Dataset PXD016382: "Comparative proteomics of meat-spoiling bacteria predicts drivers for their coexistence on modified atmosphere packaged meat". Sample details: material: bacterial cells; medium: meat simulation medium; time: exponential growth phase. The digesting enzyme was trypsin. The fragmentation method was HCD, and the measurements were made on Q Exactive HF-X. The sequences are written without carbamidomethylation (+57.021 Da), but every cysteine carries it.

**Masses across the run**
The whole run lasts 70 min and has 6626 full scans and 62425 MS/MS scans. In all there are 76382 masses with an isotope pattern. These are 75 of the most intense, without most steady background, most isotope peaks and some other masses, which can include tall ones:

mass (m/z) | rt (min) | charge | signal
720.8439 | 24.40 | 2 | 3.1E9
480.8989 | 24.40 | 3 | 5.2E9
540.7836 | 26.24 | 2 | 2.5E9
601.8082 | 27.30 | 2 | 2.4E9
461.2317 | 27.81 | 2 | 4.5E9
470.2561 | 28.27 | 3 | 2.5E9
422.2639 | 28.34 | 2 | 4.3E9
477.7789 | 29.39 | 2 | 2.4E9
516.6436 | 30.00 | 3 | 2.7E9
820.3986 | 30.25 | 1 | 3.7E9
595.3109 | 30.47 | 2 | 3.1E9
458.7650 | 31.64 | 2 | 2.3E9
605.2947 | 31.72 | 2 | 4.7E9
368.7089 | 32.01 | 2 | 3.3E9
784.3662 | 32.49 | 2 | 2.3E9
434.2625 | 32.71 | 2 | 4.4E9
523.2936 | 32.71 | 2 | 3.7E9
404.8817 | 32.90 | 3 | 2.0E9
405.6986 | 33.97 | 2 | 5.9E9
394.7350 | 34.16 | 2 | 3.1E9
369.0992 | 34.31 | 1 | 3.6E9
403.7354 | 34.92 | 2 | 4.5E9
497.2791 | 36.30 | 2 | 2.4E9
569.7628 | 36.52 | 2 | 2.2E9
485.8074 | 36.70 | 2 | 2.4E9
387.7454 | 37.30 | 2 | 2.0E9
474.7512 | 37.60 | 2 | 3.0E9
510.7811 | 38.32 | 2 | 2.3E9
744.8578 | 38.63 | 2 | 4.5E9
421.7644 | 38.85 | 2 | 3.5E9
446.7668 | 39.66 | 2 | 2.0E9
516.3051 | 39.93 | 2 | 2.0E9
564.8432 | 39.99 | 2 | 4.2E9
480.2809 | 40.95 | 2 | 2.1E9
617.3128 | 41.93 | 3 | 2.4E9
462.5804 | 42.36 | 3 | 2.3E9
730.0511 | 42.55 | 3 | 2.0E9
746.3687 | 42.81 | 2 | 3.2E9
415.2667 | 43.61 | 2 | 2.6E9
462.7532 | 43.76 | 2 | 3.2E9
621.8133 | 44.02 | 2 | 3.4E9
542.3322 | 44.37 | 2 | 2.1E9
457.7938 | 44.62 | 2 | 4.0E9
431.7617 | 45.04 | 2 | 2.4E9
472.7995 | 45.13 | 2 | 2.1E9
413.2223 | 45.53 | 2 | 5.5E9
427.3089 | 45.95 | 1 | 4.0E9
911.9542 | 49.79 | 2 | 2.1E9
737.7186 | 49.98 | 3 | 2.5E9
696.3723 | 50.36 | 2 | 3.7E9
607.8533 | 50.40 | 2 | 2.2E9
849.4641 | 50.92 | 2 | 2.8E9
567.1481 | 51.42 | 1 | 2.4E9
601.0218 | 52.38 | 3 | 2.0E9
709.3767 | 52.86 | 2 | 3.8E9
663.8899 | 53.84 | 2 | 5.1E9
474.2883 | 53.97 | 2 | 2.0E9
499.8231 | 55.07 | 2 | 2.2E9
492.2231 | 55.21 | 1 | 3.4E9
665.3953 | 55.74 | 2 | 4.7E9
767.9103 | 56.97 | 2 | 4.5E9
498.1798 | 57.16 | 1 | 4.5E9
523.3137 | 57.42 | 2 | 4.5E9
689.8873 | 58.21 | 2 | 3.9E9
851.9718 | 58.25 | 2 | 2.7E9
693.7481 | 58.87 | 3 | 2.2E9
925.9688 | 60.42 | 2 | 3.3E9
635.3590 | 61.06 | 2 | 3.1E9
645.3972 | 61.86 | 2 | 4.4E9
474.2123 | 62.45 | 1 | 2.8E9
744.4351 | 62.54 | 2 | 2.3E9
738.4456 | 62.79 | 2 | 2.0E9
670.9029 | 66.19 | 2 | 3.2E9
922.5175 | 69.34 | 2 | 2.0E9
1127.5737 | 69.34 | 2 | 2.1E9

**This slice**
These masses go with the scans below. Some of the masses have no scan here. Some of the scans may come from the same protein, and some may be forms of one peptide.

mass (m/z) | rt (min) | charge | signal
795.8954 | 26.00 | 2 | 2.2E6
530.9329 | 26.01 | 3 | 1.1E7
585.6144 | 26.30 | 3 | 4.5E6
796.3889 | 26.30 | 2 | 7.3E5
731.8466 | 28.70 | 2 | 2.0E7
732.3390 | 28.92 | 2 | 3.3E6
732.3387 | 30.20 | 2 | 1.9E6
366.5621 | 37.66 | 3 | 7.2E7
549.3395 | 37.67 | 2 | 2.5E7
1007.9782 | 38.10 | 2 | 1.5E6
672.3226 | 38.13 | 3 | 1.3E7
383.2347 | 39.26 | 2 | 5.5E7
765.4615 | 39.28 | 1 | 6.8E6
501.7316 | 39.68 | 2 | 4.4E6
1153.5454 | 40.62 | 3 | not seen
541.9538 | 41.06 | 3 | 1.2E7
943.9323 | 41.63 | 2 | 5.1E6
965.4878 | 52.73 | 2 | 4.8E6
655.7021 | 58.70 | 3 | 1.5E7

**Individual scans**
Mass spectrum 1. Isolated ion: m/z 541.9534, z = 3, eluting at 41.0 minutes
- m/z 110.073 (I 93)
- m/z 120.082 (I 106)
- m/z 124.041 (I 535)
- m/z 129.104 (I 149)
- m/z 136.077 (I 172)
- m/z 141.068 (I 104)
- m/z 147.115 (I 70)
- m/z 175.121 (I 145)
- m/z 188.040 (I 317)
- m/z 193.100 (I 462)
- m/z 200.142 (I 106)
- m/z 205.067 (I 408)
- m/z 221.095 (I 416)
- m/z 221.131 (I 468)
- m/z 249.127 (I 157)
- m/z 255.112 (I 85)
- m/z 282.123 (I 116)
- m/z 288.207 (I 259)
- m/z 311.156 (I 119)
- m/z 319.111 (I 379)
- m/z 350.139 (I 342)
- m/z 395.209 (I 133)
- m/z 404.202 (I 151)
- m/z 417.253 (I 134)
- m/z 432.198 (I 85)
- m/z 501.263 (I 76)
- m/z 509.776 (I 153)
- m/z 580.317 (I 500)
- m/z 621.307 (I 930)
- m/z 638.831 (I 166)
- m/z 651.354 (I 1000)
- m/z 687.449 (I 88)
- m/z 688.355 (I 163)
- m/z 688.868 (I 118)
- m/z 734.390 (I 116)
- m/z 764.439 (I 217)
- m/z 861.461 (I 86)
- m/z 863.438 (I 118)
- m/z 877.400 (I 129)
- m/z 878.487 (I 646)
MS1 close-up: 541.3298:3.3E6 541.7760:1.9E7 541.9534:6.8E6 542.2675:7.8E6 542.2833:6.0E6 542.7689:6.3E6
Peak annotations:
mz,ion
175.121,y1 +R
877.400,y7
638.831,y11++
249.127,b2 +TF
221.131,a2
120.082,Imm-F
Matches: {"TFVGLTKEEVEESR": "strong, 90%"}
Protein: P-type Ca(2+) transporter (RAK27_13130, A0AAW9K151)
Likely interfering peptide: GM[+15.9949]NLAYELR (2+), giving b2 205.067, y2 288.207, b3 319.111, y3 417.253, b4 432.198, y4 580.317, y5 651.354, y6 764.439, y7 878.487

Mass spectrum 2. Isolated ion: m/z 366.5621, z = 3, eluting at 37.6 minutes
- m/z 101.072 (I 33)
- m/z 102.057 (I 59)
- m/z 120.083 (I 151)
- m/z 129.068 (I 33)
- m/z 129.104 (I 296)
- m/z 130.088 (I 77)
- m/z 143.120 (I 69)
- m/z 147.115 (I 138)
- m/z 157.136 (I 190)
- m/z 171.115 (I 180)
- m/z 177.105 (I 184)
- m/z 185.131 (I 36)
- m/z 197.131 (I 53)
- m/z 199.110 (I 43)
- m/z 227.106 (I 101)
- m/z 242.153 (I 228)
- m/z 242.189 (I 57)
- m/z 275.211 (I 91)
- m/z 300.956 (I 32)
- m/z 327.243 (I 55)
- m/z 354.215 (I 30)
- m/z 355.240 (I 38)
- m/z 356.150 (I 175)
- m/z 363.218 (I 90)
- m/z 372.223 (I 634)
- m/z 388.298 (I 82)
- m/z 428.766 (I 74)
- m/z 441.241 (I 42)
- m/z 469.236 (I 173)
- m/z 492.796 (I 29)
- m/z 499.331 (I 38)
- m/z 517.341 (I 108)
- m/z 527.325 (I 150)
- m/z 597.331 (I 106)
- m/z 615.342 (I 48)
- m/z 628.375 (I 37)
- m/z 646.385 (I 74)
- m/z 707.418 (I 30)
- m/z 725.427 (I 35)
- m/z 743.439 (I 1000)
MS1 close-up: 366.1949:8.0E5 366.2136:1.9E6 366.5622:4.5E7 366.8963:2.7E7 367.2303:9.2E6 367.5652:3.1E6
Peak annotations:
mz,ion
147.115,y1 +K
275.211,y2 +K
388.298,y3 +L
517.341,y4 +E
646.385,y5 +E
743.439,y6 +P
372.223,y6++
428.766,y7++ +I
492.796,y9++ +GA
171.115,b2 +LG
242.153,b3 +A
355.240,b4 +I
129.104,y1-H2O
130.088,y1-NH3
499.331,y4-H2O
628.375,y5-H2O
725.427,y6-H2O
363.218,y6-H2O++
143.120,a2
327.243,a4
101.072,internal GA-CO
129.068,internal GA
157.136,internal AI-CO
185.131,internal AI
199.110,internal PE-CO
227.106,internal PE
242.189,internal LK
356.150,internal PEE
469.236,internal IPEE
597.331,internal PEELK
102.057,Imm-E
Matches: {"LGAIPEELKK": "very strong, 99%"}
Protein: P-type Ca(2+) transporter (RAK27_13130, A0AAW9K151)

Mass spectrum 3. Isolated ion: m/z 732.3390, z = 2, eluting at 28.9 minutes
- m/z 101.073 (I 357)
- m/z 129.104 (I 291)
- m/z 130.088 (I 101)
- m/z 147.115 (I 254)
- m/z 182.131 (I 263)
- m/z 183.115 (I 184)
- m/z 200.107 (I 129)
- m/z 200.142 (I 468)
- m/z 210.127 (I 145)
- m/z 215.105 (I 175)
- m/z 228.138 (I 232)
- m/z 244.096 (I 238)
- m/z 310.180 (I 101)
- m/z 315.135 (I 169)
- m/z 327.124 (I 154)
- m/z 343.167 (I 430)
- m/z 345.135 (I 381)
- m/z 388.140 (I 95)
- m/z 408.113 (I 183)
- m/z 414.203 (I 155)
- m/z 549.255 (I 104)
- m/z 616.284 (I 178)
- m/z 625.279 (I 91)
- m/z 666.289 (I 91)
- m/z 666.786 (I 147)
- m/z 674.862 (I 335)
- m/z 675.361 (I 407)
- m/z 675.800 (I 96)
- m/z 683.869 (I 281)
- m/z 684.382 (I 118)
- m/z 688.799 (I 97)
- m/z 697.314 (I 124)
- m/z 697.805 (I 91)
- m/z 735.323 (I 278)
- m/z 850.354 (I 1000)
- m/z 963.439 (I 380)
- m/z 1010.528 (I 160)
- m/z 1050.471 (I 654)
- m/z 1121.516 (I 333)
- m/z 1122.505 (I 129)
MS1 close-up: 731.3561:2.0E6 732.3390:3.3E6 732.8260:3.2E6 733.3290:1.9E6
Peak annotations:
mz,ion
147.115,y1 +K
549.255,y5
735.323,y7 +GE
850.354,y8 +N[+0.9840]
963.439,y9 +L
1050.471,y10 +S
1121.516,y11 +A
215.105,b2 +VD
343.167,b3 +Q
414.203,b4 +A
129.104,y1-H2O
130.088,y1-NH3
200.142,y2-H2O
616.284,y12-H2O++
200.107,internal QA
244.096,internal DQ
315.135,internal DQA
101.073,Imm-Q
Matches: {"VDQASLN[+0.9840]GESDEAK": "very strong, 99%"}
Protein: P-type Ca(2+) transporter (RAK27_13130, A0AAW9K151)

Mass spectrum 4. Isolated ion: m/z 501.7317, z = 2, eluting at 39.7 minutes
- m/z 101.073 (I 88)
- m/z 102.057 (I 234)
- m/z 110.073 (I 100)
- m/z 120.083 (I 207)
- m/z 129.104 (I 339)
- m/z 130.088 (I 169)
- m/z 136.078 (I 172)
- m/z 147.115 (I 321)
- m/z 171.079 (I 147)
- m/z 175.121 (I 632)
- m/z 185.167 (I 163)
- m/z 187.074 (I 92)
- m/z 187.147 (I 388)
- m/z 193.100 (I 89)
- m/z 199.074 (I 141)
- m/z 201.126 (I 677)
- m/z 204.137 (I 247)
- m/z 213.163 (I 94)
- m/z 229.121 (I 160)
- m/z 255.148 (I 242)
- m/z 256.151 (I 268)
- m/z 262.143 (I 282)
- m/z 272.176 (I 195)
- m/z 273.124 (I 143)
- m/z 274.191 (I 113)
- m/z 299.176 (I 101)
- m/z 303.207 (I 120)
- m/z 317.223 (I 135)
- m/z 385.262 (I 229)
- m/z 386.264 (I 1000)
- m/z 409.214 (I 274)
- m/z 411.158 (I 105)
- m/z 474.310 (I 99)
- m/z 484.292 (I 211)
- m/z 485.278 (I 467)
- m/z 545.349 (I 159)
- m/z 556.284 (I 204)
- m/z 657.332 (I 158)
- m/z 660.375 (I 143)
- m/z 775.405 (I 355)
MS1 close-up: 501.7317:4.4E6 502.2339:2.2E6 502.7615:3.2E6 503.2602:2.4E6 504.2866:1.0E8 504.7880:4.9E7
Peak annotations:
mz,ion
147.115,y1 +K
262.143,y2 +D
409.214,y3 +F
556.284,y4 +F
657.332,y5 +T
129.104,y1-H2O
130.088,y1-NH3
199.074,b2-H2O
102.057,a1
120.083,Imm-F
Matches: {"ESETFFDK": "very strong, 99%"}
Protein: P-type Ca(2+) transporter (RAK27_13130, A0AAW9K151)
Likely interfering peptide: DLDDAVTVR (2+), giving y1 175.121, b2 229.121, y2 274.191, y4 474.310, y5 545.349, y6 660.375, y7 775.405

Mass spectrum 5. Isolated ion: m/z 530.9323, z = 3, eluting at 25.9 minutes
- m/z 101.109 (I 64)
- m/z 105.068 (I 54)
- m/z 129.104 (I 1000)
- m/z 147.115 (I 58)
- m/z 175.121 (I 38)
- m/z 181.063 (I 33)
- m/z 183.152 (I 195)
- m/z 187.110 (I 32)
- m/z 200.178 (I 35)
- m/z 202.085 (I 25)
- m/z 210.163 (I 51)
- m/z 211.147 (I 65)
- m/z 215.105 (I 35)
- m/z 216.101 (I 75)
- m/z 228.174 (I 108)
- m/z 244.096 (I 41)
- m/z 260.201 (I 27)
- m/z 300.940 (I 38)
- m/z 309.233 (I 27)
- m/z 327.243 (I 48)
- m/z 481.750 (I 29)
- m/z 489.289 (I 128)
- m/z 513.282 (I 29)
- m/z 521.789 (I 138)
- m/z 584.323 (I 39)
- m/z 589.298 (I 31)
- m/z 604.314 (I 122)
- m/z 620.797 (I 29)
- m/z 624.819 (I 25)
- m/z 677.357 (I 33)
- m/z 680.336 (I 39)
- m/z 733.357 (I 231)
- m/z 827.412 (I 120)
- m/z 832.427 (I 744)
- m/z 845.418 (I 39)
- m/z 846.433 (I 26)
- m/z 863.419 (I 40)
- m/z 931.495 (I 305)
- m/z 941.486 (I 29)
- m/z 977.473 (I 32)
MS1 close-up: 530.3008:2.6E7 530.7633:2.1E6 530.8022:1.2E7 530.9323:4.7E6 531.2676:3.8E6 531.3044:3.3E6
Against scan 3, this peptide measures about 127.11 Da heavier. Recurring here: that scan's b2 and y1. Moved by the same mass: scan 3's y8 to 977.473 (y9 here).
Peak annotations:
mz,ion
147.115,y1 +K
677.357,y6
863.419,y8 +GE
977.473,y9 +N
589.298,y11++ +SL
624.819,y12++ +A
215.105,b2 +VD
129.104,y1-H2O
845.418,y8-H2O
680.336,y13-NH3++
187.110,a2
101.109,Imm-K
Matches: {"VDQASLNGESDEAKK": "strong, 90%"}
Protein: P-type Ca(2+) transporter (RAK27_13130, A0AAW9K151)

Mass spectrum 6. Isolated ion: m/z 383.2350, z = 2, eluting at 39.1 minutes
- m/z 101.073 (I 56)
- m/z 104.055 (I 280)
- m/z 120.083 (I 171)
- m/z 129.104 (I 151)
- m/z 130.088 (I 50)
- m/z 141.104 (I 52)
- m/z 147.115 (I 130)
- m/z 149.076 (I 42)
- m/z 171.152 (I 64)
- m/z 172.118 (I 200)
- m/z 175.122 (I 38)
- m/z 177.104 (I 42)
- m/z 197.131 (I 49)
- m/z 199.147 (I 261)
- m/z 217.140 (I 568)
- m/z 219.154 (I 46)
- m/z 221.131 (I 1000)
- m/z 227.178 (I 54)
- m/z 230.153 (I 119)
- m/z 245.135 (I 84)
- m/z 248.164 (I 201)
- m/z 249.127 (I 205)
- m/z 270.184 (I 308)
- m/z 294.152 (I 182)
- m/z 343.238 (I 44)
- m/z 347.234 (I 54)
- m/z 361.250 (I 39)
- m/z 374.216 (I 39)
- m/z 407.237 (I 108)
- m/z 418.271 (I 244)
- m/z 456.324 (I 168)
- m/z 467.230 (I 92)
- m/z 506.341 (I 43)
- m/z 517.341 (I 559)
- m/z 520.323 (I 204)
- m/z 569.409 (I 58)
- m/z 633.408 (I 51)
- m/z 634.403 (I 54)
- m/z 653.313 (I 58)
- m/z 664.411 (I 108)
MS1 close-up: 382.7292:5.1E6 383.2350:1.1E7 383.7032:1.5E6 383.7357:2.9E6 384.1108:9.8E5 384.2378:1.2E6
Peak annotations:
mz,ion
147.115,y1 +K
248.164,y2 +T
361.250,y3 +L
418.271,y4 +G
517.341,y5 +V
664.411,y6 +F
249.127,b2 +TF
129.104,y1-H2O
130.088,y1-NH3
230.153,y2-H2O
343.238,y3-H2O
221.131,a2
270.184,internal VGL
120.083,Imm-F
Matches: {"TFVGLTK": "very strong, 99%"}
Protein: P-type Ca(2+) transporter (RAK27_13130, A0AAW9K151)

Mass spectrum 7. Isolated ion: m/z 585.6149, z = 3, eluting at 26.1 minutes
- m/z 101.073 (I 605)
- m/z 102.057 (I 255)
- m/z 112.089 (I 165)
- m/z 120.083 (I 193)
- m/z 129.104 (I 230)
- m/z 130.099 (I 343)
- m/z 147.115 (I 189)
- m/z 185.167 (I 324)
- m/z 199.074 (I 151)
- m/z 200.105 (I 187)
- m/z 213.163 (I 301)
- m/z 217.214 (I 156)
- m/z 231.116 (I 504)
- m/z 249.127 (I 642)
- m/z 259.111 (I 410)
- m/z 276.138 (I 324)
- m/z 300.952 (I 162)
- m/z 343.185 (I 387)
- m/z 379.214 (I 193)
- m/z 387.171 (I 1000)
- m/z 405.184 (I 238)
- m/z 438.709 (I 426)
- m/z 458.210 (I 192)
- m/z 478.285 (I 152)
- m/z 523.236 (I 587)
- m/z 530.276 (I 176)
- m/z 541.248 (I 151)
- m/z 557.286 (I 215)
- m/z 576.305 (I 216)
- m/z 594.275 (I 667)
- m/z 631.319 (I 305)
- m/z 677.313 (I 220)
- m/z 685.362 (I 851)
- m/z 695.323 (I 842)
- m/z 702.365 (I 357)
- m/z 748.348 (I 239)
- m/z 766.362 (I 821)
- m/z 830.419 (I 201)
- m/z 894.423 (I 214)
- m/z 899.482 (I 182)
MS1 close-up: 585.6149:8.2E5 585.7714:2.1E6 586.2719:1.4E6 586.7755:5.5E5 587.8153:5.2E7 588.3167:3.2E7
Peak annotations:
mz,ion
147.115,y1 +K
685.362,y6
343.185,y6++
379.214,b3 +IHQ
478.285,b4 +V
129.104,y1-H2O
101.073,Imm-Q
102.057,Imm-E
Matches: {"IHQVSCESEPNETPK": "strong, 90%"}
Protein: Cardiolipin synthase (cls, A0AAW9K3Y1)

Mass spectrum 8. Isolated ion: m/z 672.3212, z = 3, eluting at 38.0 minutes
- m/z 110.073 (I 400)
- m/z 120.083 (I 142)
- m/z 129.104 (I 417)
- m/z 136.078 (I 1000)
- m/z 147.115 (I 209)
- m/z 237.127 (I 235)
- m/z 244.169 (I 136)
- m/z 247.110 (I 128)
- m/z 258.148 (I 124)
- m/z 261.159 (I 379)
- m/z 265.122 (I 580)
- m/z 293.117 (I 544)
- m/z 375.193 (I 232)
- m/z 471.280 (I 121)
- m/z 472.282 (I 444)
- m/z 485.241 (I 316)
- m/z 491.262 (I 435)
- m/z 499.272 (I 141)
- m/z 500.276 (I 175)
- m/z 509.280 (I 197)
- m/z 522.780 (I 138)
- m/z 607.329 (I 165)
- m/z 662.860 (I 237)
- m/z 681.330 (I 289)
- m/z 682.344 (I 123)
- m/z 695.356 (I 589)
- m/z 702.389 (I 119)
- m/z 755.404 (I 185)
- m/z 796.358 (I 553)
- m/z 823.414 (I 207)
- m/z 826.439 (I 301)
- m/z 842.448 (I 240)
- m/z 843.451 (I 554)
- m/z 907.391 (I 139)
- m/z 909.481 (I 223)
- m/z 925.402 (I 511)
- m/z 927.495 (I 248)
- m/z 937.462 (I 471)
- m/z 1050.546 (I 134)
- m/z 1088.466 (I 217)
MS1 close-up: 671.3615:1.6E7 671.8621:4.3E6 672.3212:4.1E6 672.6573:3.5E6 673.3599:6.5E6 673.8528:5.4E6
Peak annotations:
mz,ion
147.115,y1 +K
261.159,y2 +N
509.280,y4 +TF
681.330,y6 +GD
796.358,y7 +D
925.402,y8 +E
1088.466,y9 +Y
258.148,b2 +KE
472.282,b4 +TL
755.404,b7 +PEG
826.439,b8 +A
927.495,b9 +T
129.104,y1-H2O
491.262,y4-H2O
907.391,y8-H2O
909.481,b9-H2O
237.127,internal TY-CO
247.110,internal TY-H2O
265.122,internal TY
293.117,internal YE
120.083,Imm-F
136.078,Imm-Y
Matches: {"KETLPEGATYEDGDTFNK": "very strong, 99%"}
Protein: P-type Ca(2+) transporter (RAK27_13130, A0AAW9K151)

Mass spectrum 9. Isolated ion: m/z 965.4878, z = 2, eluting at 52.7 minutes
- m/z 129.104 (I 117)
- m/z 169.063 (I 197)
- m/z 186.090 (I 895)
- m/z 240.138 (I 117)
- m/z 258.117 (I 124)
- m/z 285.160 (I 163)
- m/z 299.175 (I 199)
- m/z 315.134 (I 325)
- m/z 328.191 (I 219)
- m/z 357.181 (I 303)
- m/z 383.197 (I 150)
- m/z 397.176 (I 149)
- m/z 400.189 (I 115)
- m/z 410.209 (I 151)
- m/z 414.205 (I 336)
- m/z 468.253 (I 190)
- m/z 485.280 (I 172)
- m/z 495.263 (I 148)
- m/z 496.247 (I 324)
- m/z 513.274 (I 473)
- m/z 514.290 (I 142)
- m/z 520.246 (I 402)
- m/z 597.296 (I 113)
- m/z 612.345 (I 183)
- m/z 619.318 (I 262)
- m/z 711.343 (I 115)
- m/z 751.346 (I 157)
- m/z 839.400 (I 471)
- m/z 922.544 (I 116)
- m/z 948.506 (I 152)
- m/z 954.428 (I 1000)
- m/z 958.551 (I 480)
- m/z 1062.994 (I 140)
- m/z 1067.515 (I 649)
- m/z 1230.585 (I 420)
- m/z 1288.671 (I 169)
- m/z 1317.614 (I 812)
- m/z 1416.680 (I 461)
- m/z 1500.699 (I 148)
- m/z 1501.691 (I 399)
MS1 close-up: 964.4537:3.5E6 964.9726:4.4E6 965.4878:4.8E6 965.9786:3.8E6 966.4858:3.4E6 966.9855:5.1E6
Peak annotations:
mz,ion
496.247,y4
597.296,y5 +T
711.343,y6 +N
839.400,y8 +GA
954.428,y9 +N[+0.9840]
1067.515,y10 +I
1230.585,y11 +Y
1317.614,y12 +S
1416.680,y13 +V
186.090,b2 +GQ
299.175,b3 +L
414.205,b4 +D
513.274,b5 +V
612.345,b6 +V
129.104,y1-H2O
169.063,b2-NH3
397.176,b4-NH3
495.263,b5-H2O
485.280,a5
328.191,internal LDV
357.181,internal QLD
Matches: {"GQLDVVSYIN[+0.9840]GANTSFDK at M+1": "strong, 90%"}
Protein: P-type Ca(2+) transporter (RAK27_13130, A0AAW9K151)

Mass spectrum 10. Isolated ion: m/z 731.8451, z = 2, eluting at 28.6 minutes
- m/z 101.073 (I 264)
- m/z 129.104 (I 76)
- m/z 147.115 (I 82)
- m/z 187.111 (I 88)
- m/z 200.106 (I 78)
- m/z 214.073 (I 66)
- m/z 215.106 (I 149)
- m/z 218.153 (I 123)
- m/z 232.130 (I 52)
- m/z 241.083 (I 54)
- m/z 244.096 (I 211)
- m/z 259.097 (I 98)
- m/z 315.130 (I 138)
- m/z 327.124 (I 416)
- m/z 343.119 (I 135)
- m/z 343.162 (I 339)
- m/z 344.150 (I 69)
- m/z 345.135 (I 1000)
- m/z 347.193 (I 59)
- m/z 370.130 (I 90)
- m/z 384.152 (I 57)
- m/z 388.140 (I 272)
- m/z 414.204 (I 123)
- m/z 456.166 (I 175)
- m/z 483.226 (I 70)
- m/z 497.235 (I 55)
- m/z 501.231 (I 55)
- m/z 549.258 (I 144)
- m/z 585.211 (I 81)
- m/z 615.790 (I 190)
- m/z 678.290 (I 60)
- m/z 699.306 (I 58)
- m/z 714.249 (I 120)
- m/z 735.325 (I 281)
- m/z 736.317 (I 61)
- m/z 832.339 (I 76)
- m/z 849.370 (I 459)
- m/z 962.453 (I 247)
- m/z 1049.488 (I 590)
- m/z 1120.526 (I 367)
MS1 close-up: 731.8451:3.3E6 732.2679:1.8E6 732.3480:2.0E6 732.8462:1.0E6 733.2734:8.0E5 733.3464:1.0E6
Against scan 3, this peptide measures about 0.99 Da lighter. Shared peaks include that scan's b2, b3, b4, y1, y5 and y7. Shifted by that mass: scan 3's y8 to 849.370, y9 to 962.453, y10 to 1049.488, y11 to 1120.526.
Peak annotations:
mz,ion
147.115,y1 +K
218.153,y2 +A
347.193,y3 +E
549.258,y5 +SD
735.325,y7 +GE
849.370,y8 +N
962.453,y9 +L
1049.488,y10 +S
1120.526,y11 +A
215.106,b2 +VD
343.162,b3 +Q
414.204,b4 +A
129.104,y1-H2O
832.339,y8-NH3
615.790,y12-H2O++
483.226,b5-H2O
187.111,a2
200.106,internal QA
244.096,internal DQ
101.073,Imm-Q
Matches: {"VDQASLNGESDEAK": "very strong, 99%"}
Protein: P-type Ca(2+) transporter (RAK27_13130, A0AAW9K151)

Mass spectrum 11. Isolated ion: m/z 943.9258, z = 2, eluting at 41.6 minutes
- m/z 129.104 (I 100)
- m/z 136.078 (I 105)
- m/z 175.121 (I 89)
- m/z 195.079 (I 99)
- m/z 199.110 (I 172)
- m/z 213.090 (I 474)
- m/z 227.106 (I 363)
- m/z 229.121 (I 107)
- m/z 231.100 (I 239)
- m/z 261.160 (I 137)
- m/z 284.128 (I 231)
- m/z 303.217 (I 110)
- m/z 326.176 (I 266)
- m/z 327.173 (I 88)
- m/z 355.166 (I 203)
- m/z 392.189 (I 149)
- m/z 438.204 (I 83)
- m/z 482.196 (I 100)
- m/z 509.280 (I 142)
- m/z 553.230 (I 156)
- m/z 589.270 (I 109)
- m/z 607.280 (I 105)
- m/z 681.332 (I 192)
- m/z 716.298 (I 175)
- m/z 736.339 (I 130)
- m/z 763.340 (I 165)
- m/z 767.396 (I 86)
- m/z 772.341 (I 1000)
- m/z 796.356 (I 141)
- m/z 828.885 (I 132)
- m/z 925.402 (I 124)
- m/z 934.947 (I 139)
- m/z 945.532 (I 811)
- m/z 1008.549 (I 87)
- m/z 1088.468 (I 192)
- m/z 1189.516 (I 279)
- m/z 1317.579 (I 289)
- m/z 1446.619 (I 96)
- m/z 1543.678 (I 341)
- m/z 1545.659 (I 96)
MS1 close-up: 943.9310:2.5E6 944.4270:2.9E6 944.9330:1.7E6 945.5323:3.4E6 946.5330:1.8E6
Against scan 8, the neutral mass is about 128.10 Da lighter. The peaks in common include scan 8's y2, y4, y6, y7, y8 and y9.
Peak annotations:
mz,ion
261.160,y2 +NK
509.280,y4 +TF
681.332,y6 +GD
796.356,y7 +D
925.402,y8 +E
1088.468,y9 +Y
1189.516,y10 +T
1317.579,y12 +GA
1446.619,y13 +E
1543.678,y14 +P
772.341,y14++
828.885,y15++ +L
231.100,b2 +ET
129.104,y1-H2O
607.280,y5-NH3
763.340,y14-H2O++
213.090,b2-H2O
326.176,b3-H2O
199.110,internal PE-CO
227.106,internal PE
284.128,internal PEG
355.166,internal PEGA
136.078,Imm-Y
Matches: {"ETLPEGATYEDGDTFNK": "strong, 90%"}
Protein: P-type Ca(2+) transporter (RAK27_13130, A0AAW9K151)

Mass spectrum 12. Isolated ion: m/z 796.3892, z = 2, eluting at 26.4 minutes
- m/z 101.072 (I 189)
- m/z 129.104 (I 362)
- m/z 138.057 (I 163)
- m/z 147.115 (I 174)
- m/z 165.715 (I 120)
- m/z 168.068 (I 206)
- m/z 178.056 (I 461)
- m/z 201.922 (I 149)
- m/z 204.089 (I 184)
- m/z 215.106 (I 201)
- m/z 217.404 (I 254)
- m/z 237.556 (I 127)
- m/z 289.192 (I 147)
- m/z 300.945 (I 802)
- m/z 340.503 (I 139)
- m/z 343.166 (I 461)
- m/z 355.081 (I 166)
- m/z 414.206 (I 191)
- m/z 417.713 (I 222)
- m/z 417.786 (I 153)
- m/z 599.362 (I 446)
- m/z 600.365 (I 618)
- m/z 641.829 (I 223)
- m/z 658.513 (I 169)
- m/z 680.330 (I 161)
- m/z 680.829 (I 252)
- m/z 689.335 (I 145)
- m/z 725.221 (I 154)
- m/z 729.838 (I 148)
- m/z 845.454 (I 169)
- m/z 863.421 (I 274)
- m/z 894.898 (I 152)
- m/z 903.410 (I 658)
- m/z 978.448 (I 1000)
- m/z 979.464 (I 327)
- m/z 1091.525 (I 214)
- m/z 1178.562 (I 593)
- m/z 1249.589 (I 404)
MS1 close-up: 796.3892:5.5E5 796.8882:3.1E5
Relative to scan 5, the neutral mass is about 0.99 Da heavier. The peaks in common include that scan's b2, y1 and y8. Moved by the same mass: scan 5's y9 to 978.448.
Peak annotations:
mz,ion
147.115,y1 +K
863.421,y8
978.448,y9 +N[+0.9840]
1091.525,y10 +L
1178.562,y11 +S
1249.589,y12 +A
689.335,y13++ +Q
215.106,b2 +VD
343.166,b3 +Q
414.206,b4 +A
129.104,y1-H2O
680.330,y13-H2O++
680.829,y13-NH3++
101.072,Imm-Q
Matches: {"VDQASLN[+0.9840]GESDEAKK": "very strong, 99%"}
Protein: P-type Ca(2+) transporter (RAK27_13130, A0AAW9K151)

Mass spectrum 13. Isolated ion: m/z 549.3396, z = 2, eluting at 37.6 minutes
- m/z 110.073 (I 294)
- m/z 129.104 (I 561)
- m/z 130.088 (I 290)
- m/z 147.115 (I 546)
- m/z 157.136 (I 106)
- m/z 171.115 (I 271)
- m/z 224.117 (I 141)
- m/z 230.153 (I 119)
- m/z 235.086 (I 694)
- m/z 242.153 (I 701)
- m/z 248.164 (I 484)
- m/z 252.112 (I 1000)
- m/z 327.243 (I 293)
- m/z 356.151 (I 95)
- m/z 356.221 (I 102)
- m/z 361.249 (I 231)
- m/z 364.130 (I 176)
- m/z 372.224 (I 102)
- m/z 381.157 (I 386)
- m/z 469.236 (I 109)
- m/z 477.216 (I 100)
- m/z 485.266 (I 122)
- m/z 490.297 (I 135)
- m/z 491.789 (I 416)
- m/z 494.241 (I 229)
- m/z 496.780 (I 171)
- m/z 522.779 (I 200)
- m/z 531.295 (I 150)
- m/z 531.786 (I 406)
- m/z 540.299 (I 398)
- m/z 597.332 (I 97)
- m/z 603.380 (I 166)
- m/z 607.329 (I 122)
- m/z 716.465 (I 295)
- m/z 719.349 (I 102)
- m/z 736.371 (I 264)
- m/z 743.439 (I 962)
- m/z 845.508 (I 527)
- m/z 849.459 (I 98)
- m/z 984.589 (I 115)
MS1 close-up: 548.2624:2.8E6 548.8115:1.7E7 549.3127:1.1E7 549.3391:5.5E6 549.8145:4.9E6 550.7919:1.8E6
Same neutral mass as scan 2, at another charge and at about the same time. The peaks in common include scan 2's b2, b3, y1, y6 and y6++.
Peak annotations:
mz,ion
147.115,y1 +K
743.439,y6
372.224,y6++
984.589,y9 +GAI
171.115,b2 +LG
242.153,b3 +A
129.104,y1-H2O
130.088,y1-NH3
356.151,internal PEE
469.236,internal IPEE
597.332,internal PEELK
Matches: {"LGAIPEELKK": "very strong, 99%"}
Protein: P-type Ca(2+) transporter (RAK27_13130, A0AAW9K151)
Likely interfering peptide: NHEIIELTK (2+), giving y2 248.164, b2 252.112, y3 361.249, b3 381.157, y4 490.297, b4 494.241, y5 603.380, b5 607.329, y6 716.465, b6 736.371, y7 845.508, b7 849.459

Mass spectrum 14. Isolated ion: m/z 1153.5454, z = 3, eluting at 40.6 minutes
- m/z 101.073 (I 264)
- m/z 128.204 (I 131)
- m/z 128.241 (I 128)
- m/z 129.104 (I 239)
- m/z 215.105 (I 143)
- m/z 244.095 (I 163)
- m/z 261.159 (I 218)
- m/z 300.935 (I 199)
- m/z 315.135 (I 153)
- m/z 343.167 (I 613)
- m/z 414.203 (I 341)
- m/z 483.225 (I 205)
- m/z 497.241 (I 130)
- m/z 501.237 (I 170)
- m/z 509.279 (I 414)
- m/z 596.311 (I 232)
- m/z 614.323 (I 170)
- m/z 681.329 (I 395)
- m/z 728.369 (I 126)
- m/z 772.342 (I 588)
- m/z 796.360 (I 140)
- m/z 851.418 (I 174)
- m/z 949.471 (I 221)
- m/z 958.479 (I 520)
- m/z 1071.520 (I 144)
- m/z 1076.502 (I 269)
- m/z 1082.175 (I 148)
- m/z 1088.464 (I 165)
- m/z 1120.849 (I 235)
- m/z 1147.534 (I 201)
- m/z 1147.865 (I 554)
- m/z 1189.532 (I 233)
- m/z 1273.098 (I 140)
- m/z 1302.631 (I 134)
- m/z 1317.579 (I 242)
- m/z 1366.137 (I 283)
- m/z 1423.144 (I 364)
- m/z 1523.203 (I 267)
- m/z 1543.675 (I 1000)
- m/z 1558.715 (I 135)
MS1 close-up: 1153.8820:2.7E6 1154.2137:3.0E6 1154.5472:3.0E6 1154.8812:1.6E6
Relative to scan 8, the neutral mass is about 1443.67 Da heavier. Recurring here: scan 8's y2, y4, y6, y7 and y9.
Peak annotations:
mz,ion
261.159,y2 +NK
509.279,y4 +TF
681.329,y6 +GD
796.360,y7 +D
1088.464,y9 +YE
1317.579,y12 +GAT
1543.675,y14 +PE
772.342,y14++
1273.098,y23++
1366.137,y25++ +GE
1423.144,y26++ +N
1523.203,y28++ +SL
1558.715,y29++ +A
1082.175,y30+++ +Q
215.105,b2 +VD
343.167,b3 +Q
414.203,b4 +A
501.237,b5 +S
614.323,b6 +L
728.369,b7 +N
851.418,b16++
958.479,b18++ +TL
1071.520,b20++ +PE
129.104,y1-H2O
483.225,b5-H2O
596.311,b6-H2O
949.471,b18-H2O++
1147.534,precursor-H2O+++
1147.865,precursor-NH3+++
244.095,internal DQ
315.135,internal DQA
101.073,Imm-Q
Matches: {"VDQASLNGESDEAKKETLPEGATYEDGDTFNK": "strong, 90%"}
Protein: P-type Ca(2+) transporter (RAK27_13130, A0AAW9K151)

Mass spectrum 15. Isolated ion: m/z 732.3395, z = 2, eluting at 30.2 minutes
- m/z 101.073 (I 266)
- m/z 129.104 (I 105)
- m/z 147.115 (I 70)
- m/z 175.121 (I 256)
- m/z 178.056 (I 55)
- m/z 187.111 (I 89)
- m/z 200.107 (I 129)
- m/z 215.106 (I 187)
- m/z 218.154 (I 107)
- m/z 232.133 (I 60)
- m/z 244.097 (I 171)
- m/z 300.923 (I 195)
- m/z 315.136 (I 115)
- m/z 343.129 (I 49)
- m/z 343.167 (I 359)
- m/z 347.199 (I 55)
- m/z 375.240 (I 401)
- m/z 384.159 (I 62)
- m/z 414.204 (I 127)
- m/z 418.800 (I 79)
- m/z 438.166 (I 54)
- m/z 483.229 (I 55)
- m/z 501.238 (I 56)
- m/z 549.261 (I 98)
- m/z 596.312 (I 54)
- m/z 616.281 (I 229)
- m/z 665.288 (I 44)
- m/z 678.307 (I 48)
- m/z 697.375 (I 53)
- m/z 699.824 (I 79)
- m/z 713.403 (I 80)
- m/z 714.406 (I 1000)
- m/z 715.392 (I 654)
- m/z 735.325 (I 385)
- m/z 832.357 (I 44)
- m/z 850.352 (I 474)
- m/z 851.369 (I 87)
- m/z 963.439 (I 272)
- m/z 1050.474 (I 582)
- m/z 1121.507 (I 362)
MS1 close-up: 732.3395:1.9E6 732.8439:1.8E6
The same precursor as scan 3. Recurring here: scan 3's b4, y1, y5, y7, y8, y9, y10 and y11.
Peak annotations:
mz,ion
147.115,y1 +K
218.154,y2 +A
347.199,y3 +E
549.261,y5 +SD
678.307,y6 +E
735.325,y7 +G
850.352,y8 +N[+0.9840]
963.439,y9 +L
1050.474,y10 +S
1121.507,y11 +A
215.106,b2 +VD
343.167,b3 +Q
414.204,b4 +A
501.238,b5 +S
129.104,y1-H2O
832.357,y8-H2O
616.281,y12-H2O++
483.229,b5-H2O
596.312,b6-H2O
187.111,a2
200.107,internal QA
244.097,internal DQ
315.136,internal DQA
101.073,Imm-Q
Matches: {"VDQASLN[+0.9840]GESDEAK": "very strong, 99%"}
Protein: P-type Ca(2+) transporter (RAK27_13130, A0AAW9K151)

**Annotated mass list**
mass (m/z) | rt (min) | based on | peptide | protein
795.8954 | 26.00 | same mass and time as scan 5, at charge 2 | VDQASLNGESDEAKK | P-type Ca(2+) transporter (A0AAW9K151)
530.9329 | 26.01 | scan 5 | VDQASLNGESDEAKK | P-type Ca(2+) transporter (A0AAW9K151)
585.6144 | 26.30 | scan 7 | IHQVSCESEPNETPK | cls
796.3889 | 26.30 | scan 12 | VDQASLN[+0.9840]GESDEAKK | P-type Ca(2+) transporter (A0AAW9K151)
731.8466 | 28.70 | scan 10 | VDQASLNGESDEAK | P-type Ca(2+) transporter (A0AAW9K151)
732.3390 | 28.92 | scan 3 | VDQASLN[+0.9840]GESDEAK | P-type Ca(2+) transporter (A0AAW9K151)
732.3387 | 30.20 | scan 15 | VDQASLN[+0.9840]GESDEAK | P-type Ca(2+) transporter (A0AAW9K151)
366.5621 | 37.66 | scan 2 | LGAIPEELKK | P-type Ca(2+) transporter (A0AAW9K151)
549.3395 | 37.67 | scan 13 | LGAIPEELKK | P-type Ca(2+) transporter (A0AAW9K151)
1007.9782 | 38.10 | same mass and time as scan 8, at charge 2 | KETLPEGATYEDGDTFNK | P-type Ca(2+) transporter (A0AAW9K151)
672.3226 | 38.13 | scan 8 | KETLPEGATYEDGDTFNK | P-type Ca(2+) transporter (A0AAW9K151)
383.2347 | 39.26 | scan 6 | TFVGLTK | P-type Ca(2+) transporter (A0AAW9K151)
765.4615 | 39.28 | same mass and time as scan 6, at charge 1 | TFVGLTK | P-type Ca(2+) transporter (A0AAW9K151)
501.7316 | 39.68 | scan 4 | ESETFFDK | P-type Ca(2+) transporter (A0AAW9K151)
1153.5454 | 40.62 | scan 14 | VDQASLNGESDEAKKETLPEGATYEDGDTFNK | P-type Ca(2+) transporter (A0AAW9K151)
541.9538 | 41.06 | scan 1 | TFVGLTKEEVEESR | P-type Ca(2+) transporter (A0AAW9K151)
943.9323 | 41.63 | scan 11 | ETLPEGATYEDGDTFNK | P-type Ca(2+) transporter (A0AAW9K151)
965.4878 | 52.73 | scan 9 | GQLDVVSYIN[+0.9840]GANTSFDK at M+1 | P-type Ca(2+) transporter (A0AAW9K151)
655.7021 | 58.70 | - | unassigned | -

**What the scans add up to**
- Scans 1, 2, 3, 4, 5, 6, 8, 9, 10, 11, 12, 13, 14 and 15: 10 peptides of P-type Ca(2+) transporter (RAK27_13130, A0AAW9K151). These scans cover residues 4-17, 29-36, 150-181 and 347-374 of its 880 residues.